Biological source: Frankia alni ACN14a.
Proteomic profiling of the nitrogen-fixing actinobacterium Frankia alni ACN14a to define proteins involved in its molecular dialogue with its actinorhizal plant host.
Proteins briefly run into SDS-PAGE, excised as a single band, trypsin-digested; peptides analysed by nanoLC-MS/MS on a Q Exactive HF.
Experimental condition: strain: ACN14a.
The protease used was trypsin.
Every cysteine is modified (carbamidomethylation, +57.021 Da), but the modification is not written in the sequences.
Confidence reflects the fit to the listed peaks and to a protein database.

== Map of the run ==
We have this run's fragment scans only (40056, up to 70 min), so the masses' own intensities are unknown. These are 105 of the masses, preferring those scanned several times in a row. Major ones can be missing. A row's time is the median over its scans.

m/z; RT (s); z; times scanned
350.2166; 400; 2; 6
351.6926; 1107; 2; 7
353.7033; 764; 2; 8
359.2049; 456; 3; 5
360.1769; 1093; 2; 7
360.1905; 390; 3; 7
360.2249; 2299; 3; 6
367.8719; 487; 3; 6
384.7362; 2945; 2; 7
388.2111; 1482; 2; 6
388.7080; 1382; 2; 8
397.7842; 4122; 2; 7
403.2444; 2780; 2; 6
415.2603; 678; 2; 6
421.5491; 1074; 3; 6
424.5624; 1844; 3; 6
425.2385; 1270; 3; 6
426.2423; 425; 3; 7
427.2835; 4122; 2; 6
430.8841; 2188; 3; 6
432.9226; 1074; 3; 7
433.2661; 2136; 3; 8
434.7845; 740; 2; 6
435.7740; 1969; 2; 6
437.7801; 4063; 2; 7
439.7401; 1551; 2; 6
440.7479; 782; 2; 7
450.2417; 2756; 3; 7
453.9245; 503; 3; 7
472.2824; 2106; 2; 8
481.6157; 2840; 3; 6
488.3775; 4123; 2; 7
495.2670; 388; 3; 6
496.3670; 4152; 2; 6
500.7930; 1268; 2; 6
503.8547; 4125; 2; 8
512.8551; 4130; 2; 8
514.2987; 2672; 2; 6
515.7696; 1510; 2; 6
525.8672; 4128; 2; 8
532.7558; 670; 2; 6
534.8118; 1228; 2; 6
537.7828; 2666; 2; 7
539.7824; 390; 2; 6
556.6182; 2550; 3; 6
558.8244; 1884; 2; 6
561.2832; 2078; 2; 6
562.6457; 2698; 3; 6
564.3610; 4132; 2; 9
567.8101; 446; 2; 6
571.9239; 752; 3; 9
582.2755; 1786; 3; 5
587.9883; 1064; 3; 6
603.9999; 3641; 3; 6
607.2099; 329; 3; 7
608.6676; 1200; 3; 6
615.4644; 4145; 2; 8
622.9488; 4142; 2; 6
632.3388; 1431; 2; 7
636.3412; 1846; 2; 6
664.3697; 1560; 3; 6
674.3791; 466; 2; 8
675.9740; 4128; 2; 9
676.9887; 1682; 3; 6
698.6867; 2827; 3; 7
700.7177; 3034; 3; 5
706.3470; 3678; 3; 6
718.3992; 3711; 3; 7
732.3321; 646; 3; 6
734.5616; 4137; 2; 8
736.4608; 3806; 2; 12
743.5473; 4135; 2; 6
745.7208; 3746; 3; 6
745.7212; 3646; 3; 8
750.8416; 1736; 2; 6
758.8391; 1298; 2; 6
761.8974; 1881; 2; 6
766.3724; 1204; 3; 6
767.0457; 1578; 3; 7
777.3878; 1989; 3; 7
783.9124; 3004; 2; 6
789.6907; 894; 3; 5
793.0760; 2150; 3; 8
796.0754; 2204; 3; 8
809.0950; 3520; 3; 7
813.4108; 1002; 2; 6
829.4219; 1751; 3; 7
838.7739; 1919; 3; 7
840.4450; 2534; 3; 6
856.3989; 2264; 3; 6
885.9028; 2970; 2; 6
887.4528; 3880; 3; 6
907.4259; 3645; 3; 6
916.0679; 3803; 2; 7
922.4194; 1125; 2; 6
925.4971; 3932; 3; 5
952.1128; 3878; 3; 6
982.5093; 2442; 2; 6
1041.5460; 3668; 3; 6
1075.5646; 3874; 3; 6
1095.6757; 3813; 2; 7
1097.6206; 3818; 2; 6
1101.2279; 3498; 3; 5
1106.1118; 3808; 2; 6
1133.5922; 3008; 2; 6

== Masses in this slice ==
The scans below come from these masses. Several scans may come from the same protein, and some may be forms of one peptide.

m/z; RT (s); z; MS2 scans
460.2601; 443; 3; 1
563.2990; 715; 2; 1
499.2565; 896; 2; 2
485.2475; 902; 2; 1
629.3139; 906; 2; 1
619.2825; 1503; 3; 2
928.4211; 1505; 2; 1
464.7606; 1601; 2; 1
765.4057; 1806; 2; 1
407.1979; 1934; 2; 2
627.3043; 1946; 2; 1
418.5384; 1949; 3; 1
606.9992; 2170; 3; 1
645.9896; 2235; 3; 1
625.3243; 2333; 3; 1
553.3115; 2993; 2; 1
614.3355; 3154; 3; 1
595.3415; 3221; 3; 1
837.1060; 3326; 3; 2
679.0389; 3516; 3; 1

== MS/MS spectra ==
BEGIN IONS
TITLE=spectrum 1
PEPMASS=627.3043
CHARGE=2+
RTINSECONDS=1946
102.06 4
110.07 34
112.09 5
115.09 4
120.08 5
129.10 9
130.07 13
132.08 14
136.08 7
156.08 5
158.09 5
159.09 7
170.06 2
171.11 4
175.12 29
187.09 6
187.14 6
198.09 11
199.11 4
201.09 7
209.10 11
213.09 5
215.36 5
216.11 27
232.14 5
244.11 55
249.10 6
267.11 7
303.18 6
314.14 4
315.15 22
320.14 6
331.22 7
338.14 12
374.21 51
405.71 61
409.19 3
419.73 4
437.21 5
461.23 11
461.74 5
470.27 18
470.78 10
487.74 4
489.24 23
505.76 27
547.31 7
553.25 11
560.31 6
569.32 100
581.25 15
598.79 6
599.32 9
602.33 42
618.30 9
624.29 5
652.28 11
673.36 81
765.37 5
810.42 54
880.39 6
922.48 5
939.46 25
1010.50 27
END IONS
Annotation: 175.12 y1 +R, 232.14 y2 +G, 303.18 y3 +A, 374.21 y4 +A, 489.24 y5 +D, 602.33 y6 +L, 673.36 y7 +A, 810.42 y8 +H, 405.71 y8^2, 939.46 y9 +E, 1010.50 y10 +A, 505.76 y10^2, 598.79 y11^2 +W, 244.11 b2 +GW, 315.15 b3 +A, 581.25 b5 +EH, 652.28 b6 +A, 765.37 b7 +L, 880.39 b8 +D, 158.09 y1-17, 461.23 y9-18^2, 216.11 a2, 553.25 a5, 624.29 a6, 618.30 precursor-18^2, 201.09 internal-AE, 209.10 internal-HA, 249.10 internal-EH-18, 267.11 internal-EH, 320.14 internal-AEH-18, 338.14 internal-AEH, 437.21 internal-HALD, 102.06 imm(E), 110.07 imm(H), 112.09 imm(R-17), 159.09 imm(W)
Interpretation: GWAEHALDAAGR (99%)

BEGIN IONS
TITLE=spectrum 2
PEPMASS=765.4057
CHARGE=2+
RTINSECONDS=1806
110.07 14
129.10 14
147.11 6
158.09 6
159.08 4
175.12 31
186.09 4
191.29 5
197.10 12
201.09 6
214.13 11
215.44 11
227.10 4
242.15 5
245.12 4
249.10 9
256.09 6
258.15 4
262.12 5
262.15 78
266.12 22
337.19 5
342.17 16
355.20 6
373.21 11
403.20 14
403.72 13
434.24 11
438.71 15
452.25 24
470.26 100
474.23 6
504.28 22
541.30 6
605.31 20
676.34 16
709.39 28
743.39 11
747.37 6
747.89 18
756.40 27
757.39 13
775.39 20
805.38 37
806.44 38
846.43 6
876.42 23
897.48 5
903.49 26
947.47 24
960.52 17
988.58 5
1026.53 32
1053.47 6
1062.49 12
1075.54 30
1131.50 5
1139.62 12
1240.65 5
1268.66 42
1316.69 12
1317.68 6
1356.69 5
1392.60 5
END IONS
Annotation: 175.12 y1 +R, 262.15 y2 +S, 504.28 y4 +IE, 775.39 y7 +AAE, 846.43 y8 +A, 947.47 y9 +T, 1075.54 y10 +Q, 1316.69 y13 +AGL, 214.13 b2 +GR, 897.48 b10, 1026.53 b11 +E, 1139.62 b12 +I, 1268.66 b13 +E, 158.09 y1-17, 245.12 y2-17, 757.39 y7-18, 197.10 b2-17, 756.40 precursor-18^2, 242.15 internal-AGL
Interpretation: GRAGLQTAAAEIESR (99%)

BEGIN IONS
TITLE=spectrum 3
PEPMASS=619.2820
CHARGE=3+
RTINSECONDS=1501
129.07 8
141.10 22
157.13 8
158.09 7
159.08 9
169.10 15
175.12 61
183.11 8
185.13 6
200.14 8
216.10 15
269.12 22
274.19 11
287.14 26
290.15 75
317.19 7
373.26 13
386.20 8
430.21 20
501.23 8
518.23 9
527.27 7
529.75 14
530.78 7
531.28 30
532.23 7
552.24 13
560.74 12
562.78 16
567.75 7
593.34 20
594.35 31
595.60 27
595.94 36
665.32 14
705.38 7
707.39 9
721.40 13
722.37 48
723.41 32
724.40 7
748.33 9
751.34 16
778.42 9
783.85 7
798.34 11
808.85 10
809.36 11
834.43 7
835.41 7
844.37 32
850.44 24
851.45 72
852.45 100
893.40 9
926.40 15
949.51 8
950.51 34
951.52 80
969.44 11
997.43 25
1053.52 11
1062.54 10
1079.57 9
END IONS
Annotation: 175.12 y1 +R, 290.15 y2 +D, 552.24 y4 +FD, 665.32 y5 +I, 430.21 y7^2 +HG, 529.75 y10^2 +AGA, 751.34 y14^2, 808.85 y15^2 +D, 844.37 y16^2 +A, 595.60 y17^3 +P, 169.10 b2 +AP, 798.34 b8, 926.40 b10 +AG, 997.43 b11 +A, 567.75 b12^2 +H, 783.85 b16^2, 158.09 y1-17, 141.10 a2, 969.44 a11, 595.94 y17^3 M+1, 809.36 y15^2 M+1
Interpretation: APADGDRDAGAHGIFDDR (99%)
Another precursor seems to contribute: ASQVEQGYVVR, 2+, precursor 618.32. Ions: 159.08 b2, 274.19 y2, 287.14 b3, 373.26 y3, 386.20 b4, 593.34 y5, 721.40 y6, 850.44 y7, 949.51 y8

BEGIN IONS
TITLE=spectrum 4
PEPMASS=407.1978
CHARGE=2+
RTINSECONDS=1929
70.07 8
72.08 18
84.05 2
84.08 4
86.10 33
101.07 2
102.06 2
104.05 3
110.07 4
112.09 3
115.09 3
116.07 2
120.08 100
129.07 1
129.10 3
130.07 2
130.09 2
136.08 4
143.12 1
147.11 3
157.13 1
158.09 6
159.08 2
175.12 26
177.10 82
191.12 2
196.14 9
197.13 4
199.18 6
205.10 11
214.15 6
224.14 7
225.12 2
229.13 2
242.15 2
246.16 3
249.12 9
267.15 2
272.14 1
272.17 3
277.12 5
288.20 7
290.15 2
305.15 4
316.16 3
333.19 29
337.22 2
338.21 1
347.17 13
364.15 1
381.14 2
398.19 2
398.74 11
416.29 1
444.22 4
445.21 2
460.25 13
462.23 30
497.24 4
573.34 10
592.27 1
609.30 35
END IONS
Annotation: 175.12 y1 +R, 246.16 y2 +A, 333.19 y3 +S, 462.23 y4 +E, 609.30 y5 +F, 305.15 y5^2, 205.10 b2 +GF, 158.09 y1-17, 229.13 y2-17, 316.16 y3-17, 444.22 y4-18, 592.27 y5-17, 177.10 a2, 398.19 precursor-18^2, 159.08 internal-SA, 249.12 internal-FE-28, 277.12 internal-FE, 84.05 imm(E-18), 102.06 imm(E), 112.09 imm(R-17), 120.08 imm(F)
Interpretation: GFFESAR (99%)

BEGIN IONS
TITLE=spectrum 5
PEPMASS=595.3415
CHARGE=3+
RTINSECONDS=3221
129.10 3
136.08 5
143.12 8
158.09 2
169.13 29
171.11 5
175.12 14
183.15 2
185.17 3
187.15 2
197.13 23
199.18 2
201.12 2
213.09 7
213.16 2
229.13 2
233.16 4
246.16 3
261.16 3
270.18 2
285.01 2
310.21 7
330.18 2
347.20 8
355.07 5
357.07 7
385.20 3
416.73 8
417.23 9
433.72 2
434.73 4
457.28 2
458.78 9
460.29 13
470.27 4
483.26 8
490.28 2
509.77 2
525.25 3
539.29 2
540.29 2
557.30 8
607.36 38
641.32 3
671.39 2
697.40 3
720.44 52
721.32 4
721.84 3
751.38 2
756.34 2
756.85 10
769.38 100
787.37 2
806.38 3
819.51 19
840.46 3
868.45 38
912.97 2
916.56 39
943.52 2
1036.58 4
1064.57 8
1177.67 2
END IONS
Annotation: 175.12 y1 +R, 246.16 y2 +A, 347.20 y3 +T, 460.29 y4 +L, 607.36 y5 +F, 720.44 y6 +L, 819.51 y7 +V, 916.56 y8 +P, 458.78 y8^2, 470.27 b4, 557.30 b5 +S, 769.38 b7 +PD, 385.20 b7^2, 868.45 b8 +V, 434.73 b8^2, 483.26 b9^2 +P, 1064.57 b10 +V, 1177.67 b11 +L, 158.09 y1-17, 229.13 y2-17, 330.18 y3-17, 539.29 b5-18, 751.38 b7-18, 840.46 a8, 1036.58 a10, 169.13 internal-VP-28, 185.17 internal-VL-28, 197.13 internal-VP, 213.09 internal-PD, 213.16 internal-VL, 233.16 internal-LF-28, 261.16 internal-LF, 310.21 internal-PVL, 457.28 internal-PVLF
Interpretation: LRAESPDVPVLFLTAR (99%)

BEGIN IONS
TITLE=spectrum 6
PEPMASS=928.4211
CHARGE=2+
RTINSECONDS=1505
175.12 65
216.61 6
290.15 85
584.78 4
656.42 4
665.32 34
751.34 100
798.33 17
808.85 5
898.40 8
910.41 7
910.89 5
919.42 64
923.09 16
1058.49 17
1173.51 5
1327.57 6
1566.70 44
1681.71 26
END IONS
The same neutral mass as scan 3, in a different charge state and at about the same time. Shared peaks include scan 3's b8, y1, y2, y5, y14^2 and y15^2.
Annotation: 175.12 y1 +R, 290.15 y2 +D, 665.32 y5 +IFD, 1058.49 y10, 1173.51 y11 +D, 751.34 y14^2 +GDR, 808.85 y15^2 +D, 798.33 b8, 1566.70 b16, 1681.71 b17 +D, 919.42 precursor-18^2
Interpretation: APADGDRDAGAHGIFDDR (90%)

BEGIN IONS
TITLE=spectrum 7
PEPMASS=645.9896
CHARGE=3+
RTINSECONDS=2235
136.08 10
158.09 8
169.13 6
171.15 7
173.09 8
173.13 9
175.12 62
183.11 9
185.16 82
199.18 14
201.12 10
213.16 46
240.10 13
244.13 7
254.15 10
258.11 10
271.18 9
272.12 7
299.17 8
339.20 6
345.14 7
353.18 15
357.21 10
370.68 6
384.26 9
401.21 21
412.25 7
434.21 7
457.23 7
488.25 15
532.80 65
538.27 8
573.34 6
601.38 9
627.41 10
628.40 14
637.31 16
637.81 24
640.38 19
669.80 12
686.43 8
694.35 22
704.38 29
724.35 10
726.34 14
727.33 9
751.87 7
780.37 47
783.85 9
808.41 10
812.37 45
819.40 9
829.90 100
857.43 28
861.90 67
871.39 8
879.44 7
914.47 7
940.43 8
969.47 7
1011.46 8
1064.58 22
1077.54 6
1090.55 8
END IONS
Annotation: 175.12 y1 +R, 488.25 y8^2, 669.80 y11^2 +TM[Oxidation]D, 726.34 y12^2 +L, 783.85 y13^2 +D, 812.37 y14^2 +G, 861.90 y15^2 +V, 213.16 b2 +LV, 158.09 y1-17, 637.81 y11-64^2, 694.35 y12-64^2, 780.37 y14-64^2, 829.90 y15-64^2, 185.16 a2, 272.12 internal-VGD
Interpretation: LVVGDLTM[Oxidation]DEESREVAR with an M+1 precursor (90%)

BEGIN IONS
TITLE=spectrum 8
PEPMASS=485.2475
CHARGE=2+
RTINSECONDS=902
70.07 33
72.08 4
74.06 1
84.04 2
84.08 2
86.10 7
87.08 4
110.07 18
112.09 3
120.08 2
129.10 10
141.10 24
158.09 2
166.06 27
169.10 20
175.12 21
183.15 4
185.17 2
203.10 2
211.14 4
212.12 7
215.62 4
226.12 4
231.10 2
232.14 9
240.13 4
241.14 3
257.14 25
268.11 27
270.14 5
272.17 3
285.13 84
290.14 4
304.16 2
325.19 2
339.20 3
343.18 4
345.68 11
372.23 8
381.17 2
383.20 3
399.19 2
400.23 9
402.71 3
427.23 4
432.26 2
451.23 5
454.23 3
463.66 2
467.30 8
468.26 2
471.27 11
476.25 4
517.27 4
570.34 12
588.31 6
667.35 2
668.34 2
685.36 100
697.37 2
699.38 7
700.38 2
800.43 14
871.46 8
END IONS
Annotation: 175.12 y1 +R, 232.14 y2 +G, 517.27 y5 +GVE, 588.31 y6 +A, 685.36 y7 +P, 343.18 y7^2, 285.13 b2 +FH, 158.09 y1-17, 667.35 y7-18, 668.34 y7-17, 402.71 y8-18^2, 257.14 a2, 141.10 internal-PA-28, 169.10 internal-PA, 226.12 internal-PAG, 325.19 internal-PAGV, 454.23 internal-PAGVE, 70.07 imm(P), 72.08 imm(V), 84.04 imm(E-18), 110.07 imm(H), 112.09 imm(R-17), 120.08 imm(F)
Interpretation: FHPAGVEGR (99%)

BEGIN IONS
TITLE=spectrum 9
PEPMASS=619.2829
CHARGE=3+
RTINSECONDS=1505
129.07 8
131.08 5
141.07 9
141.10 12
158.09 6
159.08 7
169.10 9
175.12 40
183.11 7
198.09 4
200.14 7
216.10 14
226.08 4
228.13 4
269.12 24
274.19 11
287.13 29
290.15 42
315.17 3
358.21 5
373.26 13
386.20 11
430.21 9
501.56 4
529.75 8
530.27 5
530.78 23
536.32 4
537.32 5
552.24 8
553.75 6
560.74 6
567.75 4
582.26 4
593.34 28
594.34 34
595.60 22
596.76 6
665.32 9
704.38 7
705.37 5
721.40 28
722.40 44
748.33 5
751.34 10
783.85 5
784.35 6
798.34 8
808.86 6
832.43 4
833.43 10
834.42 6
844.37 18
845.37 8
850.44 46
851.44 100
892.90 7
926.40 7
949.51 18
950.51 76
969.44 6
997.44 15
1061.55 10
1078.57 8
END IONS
The same neutral mass as scan 6, in a different charge state and at about the same time. Recurring here: that scan's b8, y1, y2, y5, y14^2 and y15^2.
Annotation: 175.12 y1 +R, 290.15 y2 +D, 552.24 y4 +FD, 665.32 y5 +I, 430.21 y7^2 +HG, 529.75 y10^2 +AGA, 751.34 y14^2, 808.86 y15^2 +D, 844.37 y16^2 +A, 892.90 y17^2 +P, 595.60 y17^3, 169.10 b2 +AP, 798.34 b8, 926.40 b10 +AG, 997.44 b11 +A, 567.75 b12^2 +H, 783.85 b16^2, 158.09 y1-17, 141.10 a2, 969.44 a11, 784.35 b16^2 M+1
Interpretation: APADGDRDAGAHGIFDDR (99%)
Another precursor seems to contribute: ASQVEQGYVVR, 2+, precursor 618.32. Ions: 159.08 b2, 274.19 y2, 287.13 b3, 373.26 y3, 386.20 b4, 536.32 y4, 593.34 y5, 721.40 y6, 850.44 y7, 949.51 y8

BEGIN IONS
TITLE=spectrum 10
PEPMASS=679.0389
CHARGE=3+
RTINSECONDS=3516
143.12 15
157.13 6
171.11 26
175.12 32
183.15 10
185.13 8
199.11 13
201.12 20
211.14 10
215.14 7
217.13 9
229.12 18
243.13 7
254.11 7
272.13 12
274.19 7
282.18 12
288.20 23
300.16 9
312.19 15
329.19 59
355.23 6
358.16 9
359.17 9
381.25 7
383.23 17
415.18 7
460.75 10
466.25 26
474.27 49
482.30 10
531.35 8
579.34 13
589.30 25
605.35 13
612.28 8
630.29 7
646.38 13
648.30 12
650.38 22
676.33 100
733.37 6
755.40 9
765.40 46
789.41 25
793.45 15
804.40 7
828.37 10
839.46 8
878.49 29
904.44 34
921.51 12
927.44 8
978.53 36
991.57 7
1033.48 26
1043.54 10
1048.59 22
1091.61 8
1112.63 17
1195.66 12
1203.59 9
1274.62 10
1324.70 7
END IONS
Annotation: 175.12 y1 +R, 329.19 y3 +PG, 466.25 y4 +H, 579.34 y5 +L, 650.38 y6 +A, 765.40 y7 +D, 878.49 y8 +I, 991.57 y9 +L, 1048.59 y10 +G, 1195.66 y11 +F, 1324.70 y12 +E, 199.11 b2 +TP, 312.19 b3 +L, 383.23 b4 +A, 482.30 b5 +V, 839.46 b8 +VEE, 1043.54 b10 +FG, 921.51 b18-18^2, 171.11 a2, 355.23 a4, 282.18 internal-PLA, 300.16 internal-IDA, 358.16 internal-VEE
Interpretation: TPLAVVEEFGLIDALHPGR with an M+1 precursor (99%)

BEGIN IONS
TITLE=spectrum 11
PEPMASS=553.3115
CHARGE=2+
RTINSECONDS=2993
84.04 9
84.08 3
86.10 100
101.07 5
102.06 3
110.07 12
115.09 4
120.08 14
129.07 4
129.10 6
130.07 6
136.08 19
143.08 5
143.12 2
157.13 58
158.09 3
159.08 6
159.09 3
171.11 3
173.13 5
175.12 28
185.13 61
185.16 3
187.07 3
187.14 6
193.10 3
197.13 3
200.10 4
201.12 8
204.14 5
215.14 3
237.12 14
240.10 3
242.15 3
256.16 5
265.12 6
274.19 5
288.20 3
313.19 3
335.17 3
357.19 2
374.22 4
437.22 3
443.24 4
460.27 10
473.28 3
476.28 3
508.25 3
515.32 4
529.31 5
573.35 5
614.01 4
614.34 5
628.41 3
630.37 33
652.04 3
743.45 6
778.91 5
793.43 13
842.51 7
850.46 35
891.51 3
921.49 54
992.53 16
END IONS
Annotation: 175.12 y1 +R, 274.19 y2 +V, 460.27 y3 +W, 573.35 y4 +L, 630.37 y5 +G, 793.43 y6 +Y, 850.46 y7 +G, 921.49 y8 +A, 992.53 y9 +A, 185.13 b2 +LA, 256.16 b3 +A, 313.19 b4 +G, 158.09 y1-17, 443.24 y3-17, 157.13 a2, 101.07 internal-AG-28, 115.09 internal-AA-28, 129.07 internal-AG, 143.08 internal-AA, 143.12 internal-GL-28, 171.11 internal-GL, 200.10 internal-AAG, 357.19 internal-GLW, 86.10 imm(L/I), 136.08 imm(Y), 159.09 imm(W)
Interpretation: LAAGYGLWVR (99%)

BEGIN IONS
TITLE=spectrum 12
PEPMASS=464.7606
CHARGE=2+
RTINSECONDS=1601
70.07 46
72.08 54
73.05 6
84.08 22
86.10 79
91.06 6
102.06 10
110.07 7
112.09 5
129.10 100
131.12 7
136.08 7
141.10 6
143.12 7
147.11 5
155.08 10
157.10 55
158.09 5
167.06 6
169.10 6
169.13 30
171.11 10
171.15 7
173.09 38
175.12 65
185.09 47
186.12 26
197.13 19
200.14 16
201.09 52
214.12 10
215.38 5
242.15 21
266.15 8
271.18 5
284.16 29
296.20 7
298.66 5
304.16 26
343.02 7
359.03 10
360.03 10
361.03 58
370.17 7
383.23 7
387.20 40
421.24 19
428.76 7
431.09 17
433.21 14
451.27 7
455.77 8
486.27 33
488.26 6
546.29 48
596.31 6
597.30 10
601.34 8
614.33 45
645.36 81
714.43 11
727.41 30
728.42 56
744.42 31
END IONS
Annotation: 175.12 y1 +R, 304.16 y2 +E, 433.21 y3 +E, 546.29 y4 +L, 645.36 y5 +V, 744.42 y6 +V, 421.24 y7^2 +P, 185.09 b2 +SP, 284.16 b3 +V, 383.23 b4 +V, 158.09 y1-17, 266.15 b3-18, 157.10 a2, 169.13 internal-PV-28, 197.13 internal-PV, 296.20 internal-PVV, 70.07 imm(P), 72.08 imm(V), 86.10 imm(L/I), 102.06 imm(E), 112.09 imm(R-17)
Interpretation: SPVVLEER (99%)

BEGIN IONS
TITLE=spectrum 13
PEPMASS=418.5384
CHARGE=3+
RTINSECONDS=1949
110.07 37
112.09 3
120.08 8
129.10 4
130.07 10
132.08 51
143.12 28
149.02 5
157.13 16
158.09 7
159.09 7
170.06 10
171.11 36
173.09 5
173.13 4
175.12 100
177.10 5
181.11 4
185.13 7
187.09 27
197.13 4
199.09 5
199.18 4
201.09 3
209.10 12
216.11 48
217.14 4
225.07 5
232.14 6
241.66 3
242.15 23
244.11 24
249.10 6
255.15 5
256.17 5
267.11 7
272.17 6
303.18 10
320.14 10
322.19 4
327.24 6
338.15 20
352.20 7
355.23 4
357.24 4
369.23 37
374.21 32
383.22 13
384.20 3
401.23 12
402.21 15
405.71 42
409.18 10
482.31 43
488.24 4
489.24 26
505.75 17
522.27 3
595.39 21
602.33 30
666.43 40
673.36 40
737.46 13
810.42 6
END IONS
Same neutral mass as scan 1, in a different charge state and at about the same time. The peaks in common include that scan's y3, y4, y5, y6, y7, y8, y8^2 and y10^2.
Annotation: 175.12 y1 +R, 232.14 y2 +G, 303.18 y3 +A, 374.21 y4 +A, 489.24 y5 +D, 602.33 y6 +L, 673.36 y7 +A, 810.42 y8 +H, 405.71 y8^2, 505.75 y10^2 +AE, 244.11 b2 +GW, 158.09 y1-17, 216.11 a2, 157.13 internal-AL-28, 173.09 internal-AE-28, 181.11 internal-HA-28, 185.13 internal-AL, 201.09 internal-AE, 209.10 internal-HA, 249.10 internal-EH-18, 267.11 internal-EH, 320.14 internal-AEH-18, 322.19 internal-HAL, 338.15 internal-AEH, 409.18 internal-AEHA, 110.07 imm(H), 112.09 imm(R-17), 159.09 imm(W)
Interpretation: GWAEHALDAAGR (99%)
Another precursor seems to contribute: VAAILPPR, 2+, precursor 418.77. Ions: 171.11 b2, 242.15 b3, 272.17 y2, 355.23 b4, 369.23 y3, 482.31 y4, 595.39 y5, 666.43 y6, 737.46 y7

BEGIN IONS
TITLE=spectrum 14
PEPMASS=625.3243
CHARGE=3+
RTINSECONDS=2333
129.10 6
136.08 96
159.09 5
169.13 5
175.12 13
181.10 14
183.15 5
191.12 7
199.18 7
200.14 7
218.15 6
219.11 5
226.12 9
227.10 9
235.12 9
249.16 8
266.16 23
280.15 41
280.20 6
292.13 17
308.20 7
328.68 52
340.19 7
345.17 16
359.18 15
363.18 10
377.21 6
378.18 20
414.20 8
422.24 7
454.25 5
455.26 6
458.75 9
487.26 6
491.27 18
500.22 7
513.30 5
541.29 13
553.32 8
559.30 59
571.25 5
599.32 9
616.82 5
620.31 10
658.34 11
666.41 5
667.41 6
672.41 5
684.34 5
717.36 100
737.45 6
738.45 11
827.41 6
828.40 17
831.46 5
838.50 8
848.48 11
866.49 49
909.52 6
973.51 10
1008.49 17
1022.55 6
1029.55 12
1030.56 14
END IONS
Annotation: 218.15 y2 +AK, 378.18 y3 +C, 491.27 y4 +L, 620.31 y5 +E, 717.36 y6 +P, 359.18 y6^2, 1008.49 y8 +YQ, 658.34 y11^2 +PPI, 235.12 b2 +HP, 363.18 b3 +Q, 559.30 b5 +PV, 280.15 b5^2, 328.68 b6^2 +P, 377.21 b7^2 +P, 866.49 b8 +I, 1029.55 b9 +Y, 129.10 y1-18, 200.14 y2-18, 827.41 y7-18, 828.40 y7-17, 414.20 y7-18^2, 345.17 b3-18, 541.29 b5-18, 848.48 b8-18, 838.50 a8, 226.12 internal-PQ, 227.10 internal-PE, 292.13 internal-YQ, 308.20 internal-PPI, 340.19 internal-PEL, 422.24 internal-PQPV, 500.22 internal-PELC, 571.25 internal-PELCA, 599.32 internal-PPIYQ, 136.08 imm(Y), 1030.56 b9 M+1
Interpretation: HPQPVPPIYQPELCAK (99%)

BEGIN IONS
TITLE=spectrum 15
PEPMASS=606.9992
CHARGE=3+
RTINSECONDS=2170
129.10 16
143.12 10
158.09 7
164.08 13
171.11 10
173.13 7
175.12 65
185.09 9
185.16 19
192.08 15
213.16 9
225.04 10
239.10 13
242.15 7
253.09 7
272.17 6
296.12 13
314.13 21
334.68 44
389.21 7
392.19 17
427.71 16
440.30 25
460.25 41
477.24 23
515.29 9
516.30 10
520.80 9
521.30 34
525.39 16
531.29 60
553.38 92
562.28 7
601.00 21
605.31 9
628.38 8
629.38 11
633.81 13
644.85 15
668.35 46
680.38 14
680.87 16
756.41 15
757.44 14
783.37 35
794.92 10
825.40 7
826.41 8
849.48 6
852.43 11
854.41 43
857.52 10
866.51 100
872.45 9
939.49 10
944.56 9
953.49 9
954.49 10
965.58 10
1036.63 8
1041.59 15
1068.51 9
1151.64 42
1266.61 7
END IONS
Annotation: 175.12 y1 +R, 389.21 y3 +VD, 460.25 y4 +A, 531.29 y5 +A, 668.35 y6 +H, 334.68 y6^2, 783.37 y7 +D, 392.19 y7^2, 854.41 y8 +A, 427.71 y8^2, 953.49 y9 +V, 477.24 y9^2, 1068.51 y10 +D, 1266.61 y12 +PT, 633.81 y12^2, 440.30 b4, 553.38 b5 +L, 866.51 b8 +PTD, 965.58 b9 +V, 1151.64 b11 +AD, 644.85 b12^2 +H, 680.38 b13^2 +A, 158.09 y1-17, 849.48 b8-17, 525.39 a5, 601.00 precursor-18^3, 143.12 internal-VA-28, 171.11 internal-VA, 185.16 internal-LV-28, 213.16 internal-LV, 242.15 internal-AAV, 253.09 internal-DH, 296.12 internal-PTD-18, 314.13 internal-PTD, 954.49 y9 M+1
Interpretation: RALVLPTDVADHAAVDR (99%)

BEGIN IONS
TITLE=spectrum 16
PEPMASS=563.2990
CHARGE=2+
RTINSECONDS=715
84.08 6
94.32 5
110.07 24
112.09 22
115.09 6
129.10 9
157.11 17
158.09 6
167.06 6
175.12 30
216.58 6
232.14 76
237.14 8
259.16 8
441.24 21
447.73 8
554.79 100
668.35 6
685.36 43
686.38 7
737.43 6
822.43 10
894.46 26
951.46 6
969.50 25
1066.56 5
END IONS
Against scan 8, this peptide measures about 156.10 Da heavier. Recurring here: that scan's y1, y2 and y7. Moved by the same mass: that scan's b2 to 441.24 (b3 here).
Annotation: 175.12 y1 +R, 232.14 y2 +G, 685.36 y7, 822.43 y8 +H, 969.50 y9 +F, 441.24 b3 +RFH, 894.46 b8, 447.73 b8^2, 951.46 b9 +G, 157.11 y1-18, 158.09 y1-17, 668.35 y7-17, 554.79 precursor-17^2, 110.07 imm(H), 112.09 imm(R-17)
Interpretation: RFHPAGVEGR (99%)

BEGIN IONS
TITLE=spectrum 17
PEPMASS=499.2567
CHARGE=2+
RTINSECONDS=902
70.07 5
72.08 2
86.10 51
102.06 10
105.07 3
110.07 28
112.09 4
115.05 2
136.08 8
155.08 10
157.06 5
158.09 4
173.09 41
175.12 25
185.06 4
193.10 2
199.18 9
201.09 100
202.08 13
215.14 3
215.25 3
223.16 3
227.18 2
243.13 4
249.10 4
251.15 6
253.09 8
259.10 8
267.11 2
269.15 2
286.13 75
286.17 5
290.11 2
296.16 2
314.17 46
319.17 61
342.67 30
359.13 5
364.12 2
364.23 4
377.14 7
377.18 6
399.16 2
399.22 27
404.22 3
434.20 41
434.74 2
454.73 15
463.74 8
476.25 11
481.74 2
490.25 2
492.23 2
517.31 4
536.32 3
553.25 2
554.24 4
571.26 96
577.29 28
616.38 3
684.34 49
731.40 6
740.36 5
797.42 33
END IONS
Annotation: 175.12 y1 +R, 319.17 y3 +GS, 434.20 y4 +D, 571.26 y5 +H, 286.13 y5^2, 684.34 y6 +L, 342.67 y6^2, 399.22 y7^2 +L, 463.74 y8^2 +E, 201.09 b2 +AE, 314.17 b3 +L, 158.09 y1-17, 553.25 y5-18, 554.24 y5-17, 454.73 y8-18^2, 296.16 b3-18, 173.09 a2, 286.17 a3, 490.25 precursor-18^2, 199.18 internal-LL-28, 215.14 internal-EL-28, 223.16 internal-LH-28, 227.18 internal-LL, 243.13 internal-EL, 251.15 internal-LH, 253.09 internal-HD, 364.23 internal-LLH, 86.10 imm(L/I), 102.06 imm(E), 110.07 imm(H), 112.09 imm(R-17)
Interpretation: AELLHDGSR (99%)
Another precursor seems to contribute: SNGYTVSDR, 2+, precursor 499.73. Ions: 202.08 b2, 259.10 b3, 377.18 y3, 476.25 y4, 577.29 y5, 740.36 y6

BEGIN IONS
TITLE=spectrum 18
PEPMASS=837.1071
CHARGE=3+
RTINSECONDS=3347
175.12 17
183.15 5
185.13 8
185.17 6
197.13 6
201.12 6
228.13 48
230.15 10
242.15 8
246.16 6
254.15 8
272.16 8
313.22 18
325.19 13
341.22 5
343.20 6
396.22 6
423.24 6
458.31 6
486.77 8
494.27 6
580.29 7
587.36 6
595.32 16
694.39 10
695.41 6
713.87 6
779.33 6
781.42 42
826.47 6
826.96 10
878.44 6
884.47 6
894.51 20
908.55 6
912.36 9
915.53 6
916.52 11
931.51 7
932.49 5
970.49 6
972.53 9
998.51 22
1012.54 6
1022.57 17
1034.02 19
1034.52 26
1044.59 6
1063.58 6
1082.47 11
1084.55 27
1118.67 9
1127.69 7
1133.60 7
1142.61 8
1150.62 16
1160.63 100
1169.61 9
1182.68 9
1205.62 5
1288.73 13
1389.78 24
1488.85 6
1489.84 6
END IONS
Annotation: 175.12 y1 +R, 246.16 y2 +A, 458.31 y4 +LV, 587.36 y5 +E, 916.52 y8 +SLE, 1063.58 y9 +F, 1160.63 y10 +P, 1288.73 y11 +K, 1389.78 y12 +T, 1488.85 y13 +V, 826.47 y14^2 +Y, 998.51 y18^2, 1034.02 y19^2 +A, 1084.55 y20^2 +T, 1169.61 y22^2 +GL, 228.13 b3 +VAG, 341.22 b4 +L, 932.49 y16-18^2, 313.22 a4, 201.12 internal-VT, 230.15 internal-TK, 242.15 internal-AGL, 254.15 internal-GLT-18, 272.16 internal-GLT, 343.20 internal-AGLT, 1034.52 y19^2 M+1
Interpretation: VAGLTAGGDDYVTKPFSLEELVAR with an M+1 precursor (99%)

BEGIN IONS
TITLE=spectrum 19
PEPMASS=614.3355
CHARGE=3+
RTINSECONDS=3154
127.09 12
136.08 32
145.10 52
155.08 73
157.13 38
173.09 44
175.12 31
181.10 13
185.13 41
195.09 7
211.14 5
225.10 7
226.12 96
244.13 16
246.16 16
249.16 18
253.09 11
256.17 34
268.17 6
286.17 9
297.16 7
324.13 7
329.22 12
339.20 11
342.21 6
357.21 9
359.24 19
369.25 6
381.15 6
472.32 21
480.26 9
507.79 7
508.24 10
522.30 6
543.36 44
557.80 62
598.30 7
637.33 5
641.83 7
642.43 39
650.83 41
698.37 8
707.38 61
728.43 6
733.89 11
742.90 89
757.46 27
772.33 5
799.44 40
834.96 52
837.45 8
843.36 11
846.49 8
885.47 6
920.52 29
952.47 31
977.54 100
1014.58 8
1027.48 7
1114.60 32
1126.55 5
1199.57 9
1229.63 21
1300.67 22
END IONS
Annotation: 175.12 y1 +R, 246.16 y2 +A, 359.24 y3 +L, 472.32 y4 +L, 543.36 y5 +A, 642.43 y6 +V, 757.46 y7 +D, 920.52 y8 +Y, 977.54 y9 +G, 1114.60 y10 +H, 557.80 y10^2, 1229.63 y11 +D, 1300.67 y12 +A, 650.83 y12^2, 707.38 y13^2 +L, 742.90 y14^2 +A, 799.44 y15^2 +L, 834.96 y16^2 +A, 885.47 y17^2 +T, 173.09 b2 +AT, 244.13 b3 +A, 357.21 b4 +L, 1199.57 b12, 342.21 y3-17, 641.83 y12-18^2, 698.37 y13-18^2, 733.89 y14-18^2, 155.08 b2-18, 226.12 b3-18, 339.20 b4-18, 145.10 a2, 329.22 a4, 157.13 internal-AL-28, 185.13 internal-AL, 195.09 internal-HG, 225.10 internal-DH-28, 253.09 internal-DH, 256.17 internal-ALA, 268.17 internal-TAL-18, 286.17 internal-TAL, 324.13 internal-ADH, 369.25 internal-ALAL, 381.15 internal-ADHG, 136.08 imm(Y)
Interpretation: ATALALADHGYDVALLAR (99%)

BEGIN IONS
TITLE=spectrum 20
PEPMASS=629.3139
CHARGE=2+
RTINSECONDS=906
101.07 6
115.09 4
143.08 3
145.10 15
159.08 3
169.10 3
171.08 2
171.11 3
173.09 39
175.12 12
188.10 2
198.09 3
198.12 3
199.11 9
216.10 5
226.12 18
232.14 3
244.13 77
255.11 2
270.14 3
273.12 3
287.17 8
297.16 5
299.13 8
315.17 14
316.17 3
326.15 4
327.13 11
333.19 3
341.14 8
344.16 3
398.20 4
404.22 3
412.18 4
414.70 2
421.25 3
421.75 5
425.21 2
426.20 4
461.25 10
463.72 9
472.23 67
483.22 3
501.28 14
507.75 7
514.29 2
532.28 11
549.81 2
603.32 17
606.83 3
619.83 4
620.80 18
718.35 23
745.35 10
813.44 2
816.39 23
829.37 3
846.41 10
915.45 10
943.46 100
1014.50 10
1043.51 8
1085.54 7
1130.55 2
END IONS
Annotation: 175.12 y1 +R, 333.19 y3 +AS, 404.22 y4 +A, 461.25 y5 +G, 532.28 y6 +A, 603.32 y7 +A, 718.35 y8 +D, 846.41 y9 +Q, 943.46 y10 +P, 472.23 y10^2, 1014.50 y11 +A, 507.75 y11^2, 1085.54 y12 +A, 173.09 b2 +TA, 244.13 b3 +A, 315.17 b4 +A, 316.17 y3-17, 414.70 y9-18^2, 463.72 y10-17^2, 226.12 b3-18, 297.16 b4-18, 145.10 a2, 287.17 a4, 620.80 precursor-17^2, 115.09 internal-AA-28, 143.08 internal-AA, 159.08 internal-AS, 169.10 internal-AP, 341.14 internal-PQD, 412.18 internal-APQD, 483.22 internal-PQDAA, 101.07 imm(Q)
Interpretation: TAAAPQDAAGAASR (99%)

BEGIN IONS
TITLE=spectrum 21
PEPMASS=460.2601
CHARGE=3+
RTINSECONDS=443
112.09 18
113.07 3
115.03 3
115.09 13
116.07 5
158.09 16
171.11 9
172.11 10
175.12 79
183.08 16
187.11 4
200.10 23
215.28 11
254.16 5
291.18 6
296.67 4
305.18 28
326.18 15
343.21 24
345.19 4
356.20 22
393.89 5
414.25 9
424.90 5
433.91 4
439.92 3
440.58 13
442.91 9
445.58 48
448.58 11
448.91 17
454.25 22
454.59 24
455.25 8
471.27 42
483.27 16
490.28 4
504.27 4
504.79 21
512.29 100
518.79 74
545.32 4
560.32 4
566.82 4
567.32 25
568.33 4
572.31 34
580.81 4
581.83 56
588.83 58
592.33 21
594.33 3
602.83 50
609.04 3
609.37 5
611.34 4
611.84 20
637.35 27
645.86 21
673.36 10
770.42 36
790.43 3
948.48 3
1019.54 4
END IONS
Annotation: 175.12 y1 +R, 343.21 y3 +PA, 172.11 y3^2, 414.25 y4 +A, 471.27 y5 +G, 572.31 y6 +T, 673.36 y7 +T, 770.42 y8 +P, 512.29 y10^2 +PR, 393.89 y11^3 +R, 200.10 b2 +AQ, 356.20 b3 +R, 305.18 b5^2 +PR, 483.27 b9^2, 518.79 b10^2 +A, 567.32 b11^2 +P, 602.83 b12^2 +A, 158.09 y1-17, 326.18 y3-17, 455.25 y9-17^2, 581.83 y11-17^2, 645.86 y12-17^2, 183.08 b2-17, 592.33 b5-17, 296.67 b5-17^2, 345.19 b6-17^2, 790.43 b7-17, 1019.54 b10-17, 454.25 precursor-18^3, 454.59 precursor-17^3, 254.16 internal-RP, 112.09 imm(R-17)
Interpretation: AQRPRPTTGAPAR (99%)

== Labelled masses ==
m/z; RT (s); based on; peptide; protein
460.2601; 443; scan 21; AQRPRPTTGAPAR; Short-chain dehydrogenase/reductase (Q0RK39)
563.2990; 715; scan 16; RFHPAGVEGR; cholesterol 7-desaturase (Q0RK15)
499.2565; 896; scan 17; AELLHDGSR; Short-chain dehydrogenase/reductase (Q0RK39)
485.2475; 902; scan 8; FHPAGVEGR; cholesterol 7-desaturase (Q0RK15)
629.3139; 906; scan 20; TAAAPQDAAGAASR; cholesterol 7-desaturase (Q0RK15)
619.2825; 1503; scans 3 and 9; APADGDRDAGAHGIFDDR; Short-chain dehydrogenase/reductase (Q0RK39)
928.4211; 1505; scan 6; APADGDRDAGAHGIFDDR; Short-chain dehydrogenase/reductase (Q0RK39)
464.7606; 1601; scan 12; SPVVLEER; cholesterol 7-desaturase (Q0RK15)
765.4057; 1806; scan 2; GRAGLQTAAAEIESR; Short-chain dehydrogenase/reductase (Q0RK39)
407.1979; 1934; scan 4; GFFESAR; Short-chain dehydrogenase/reductase (Q0RK39)
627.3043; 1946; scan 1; GWAEHALDAAGR; cholesterol 7-desaturase (Q0RK15)
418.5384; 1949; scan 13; GWAEHALDAAGR; cholesterol 7-desaturase (Q0RK15)
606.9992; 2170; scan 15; RALVLPTDVADHAAVDR; Short-chain dehydrogenase/reductase (Q0RK39)
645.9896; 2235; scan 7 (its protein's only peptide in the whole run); LVVGDLTM[Oxidation]DEESREVAR with an M+1 precursor; Two-component system response regulator (Partial match) (Q0RSU6) (rests on one peptide)
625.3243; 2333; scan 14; HPQPVPPIYQPELCAK; Short-chain dehydrogenase/reductase (Q0RK39)
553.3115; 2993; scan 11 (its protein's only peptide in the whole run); LAAGYGLWVR; LuxAB-like Oxygenase (Q0RGA2) (rests on one peptide)
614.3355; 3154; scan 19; ATALALADHGYDVALLAR; Short-chain dehydrogenase/reductase (Q0RK39)
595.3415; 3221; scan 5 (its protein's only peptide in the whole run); LRAESPDVPVLFLTAR; Two-component system response regulator (Partial match) (Q0RSU6) (rests on one peptide)
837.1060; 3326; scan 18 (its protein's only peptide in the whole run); VAGLTAGGDDYVTKPFSLEELVAR with an M+1 precursor; Two-component system response regulator (Partial match) (Q0RSU6) (rests on one peptide)
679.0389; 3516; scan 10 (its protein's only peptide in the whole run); TPLAVVEEFGLIDALHPGR with an M+1 precursor; LuxAB-like Oxygenase (Q0RGA2) (rests on one peptide)

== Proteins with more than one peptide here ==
- Scans 1, 8, 12, 13, 16 and 20: 5 peptides of cholesterol 7-desaturase (FRAAL3502, Q0RK15). These scans cover residues 143-152, 184-191, 206-217 and 341-354 of its 354 residues.
- Scans 2, 3, 4, 6, 9, 14, 15, 17, 19 and 21: 8 peptides of Short-chain dehydrogenase/reductase (FRAAL3477, Q0RK39). These scans cover residues 30-62, 65-81, 173-188, 214-229, 290-307 and 343-355 of its 360 residues.
- Scans 5, 7 and 18: 3 peptides of Two-component system response regulator (Partial match) (FRAAL0685, Q0RSU6). These scans cover residues 84-99, 106-129 and 149-165 of its 358 residues.
- Scans 10 and 11: 2 peptides of LuxAB-like Oxygenase (FRAAL4846, Q0RGA2). These scans cover residues 85-103 and 336-345 of its 434 residues.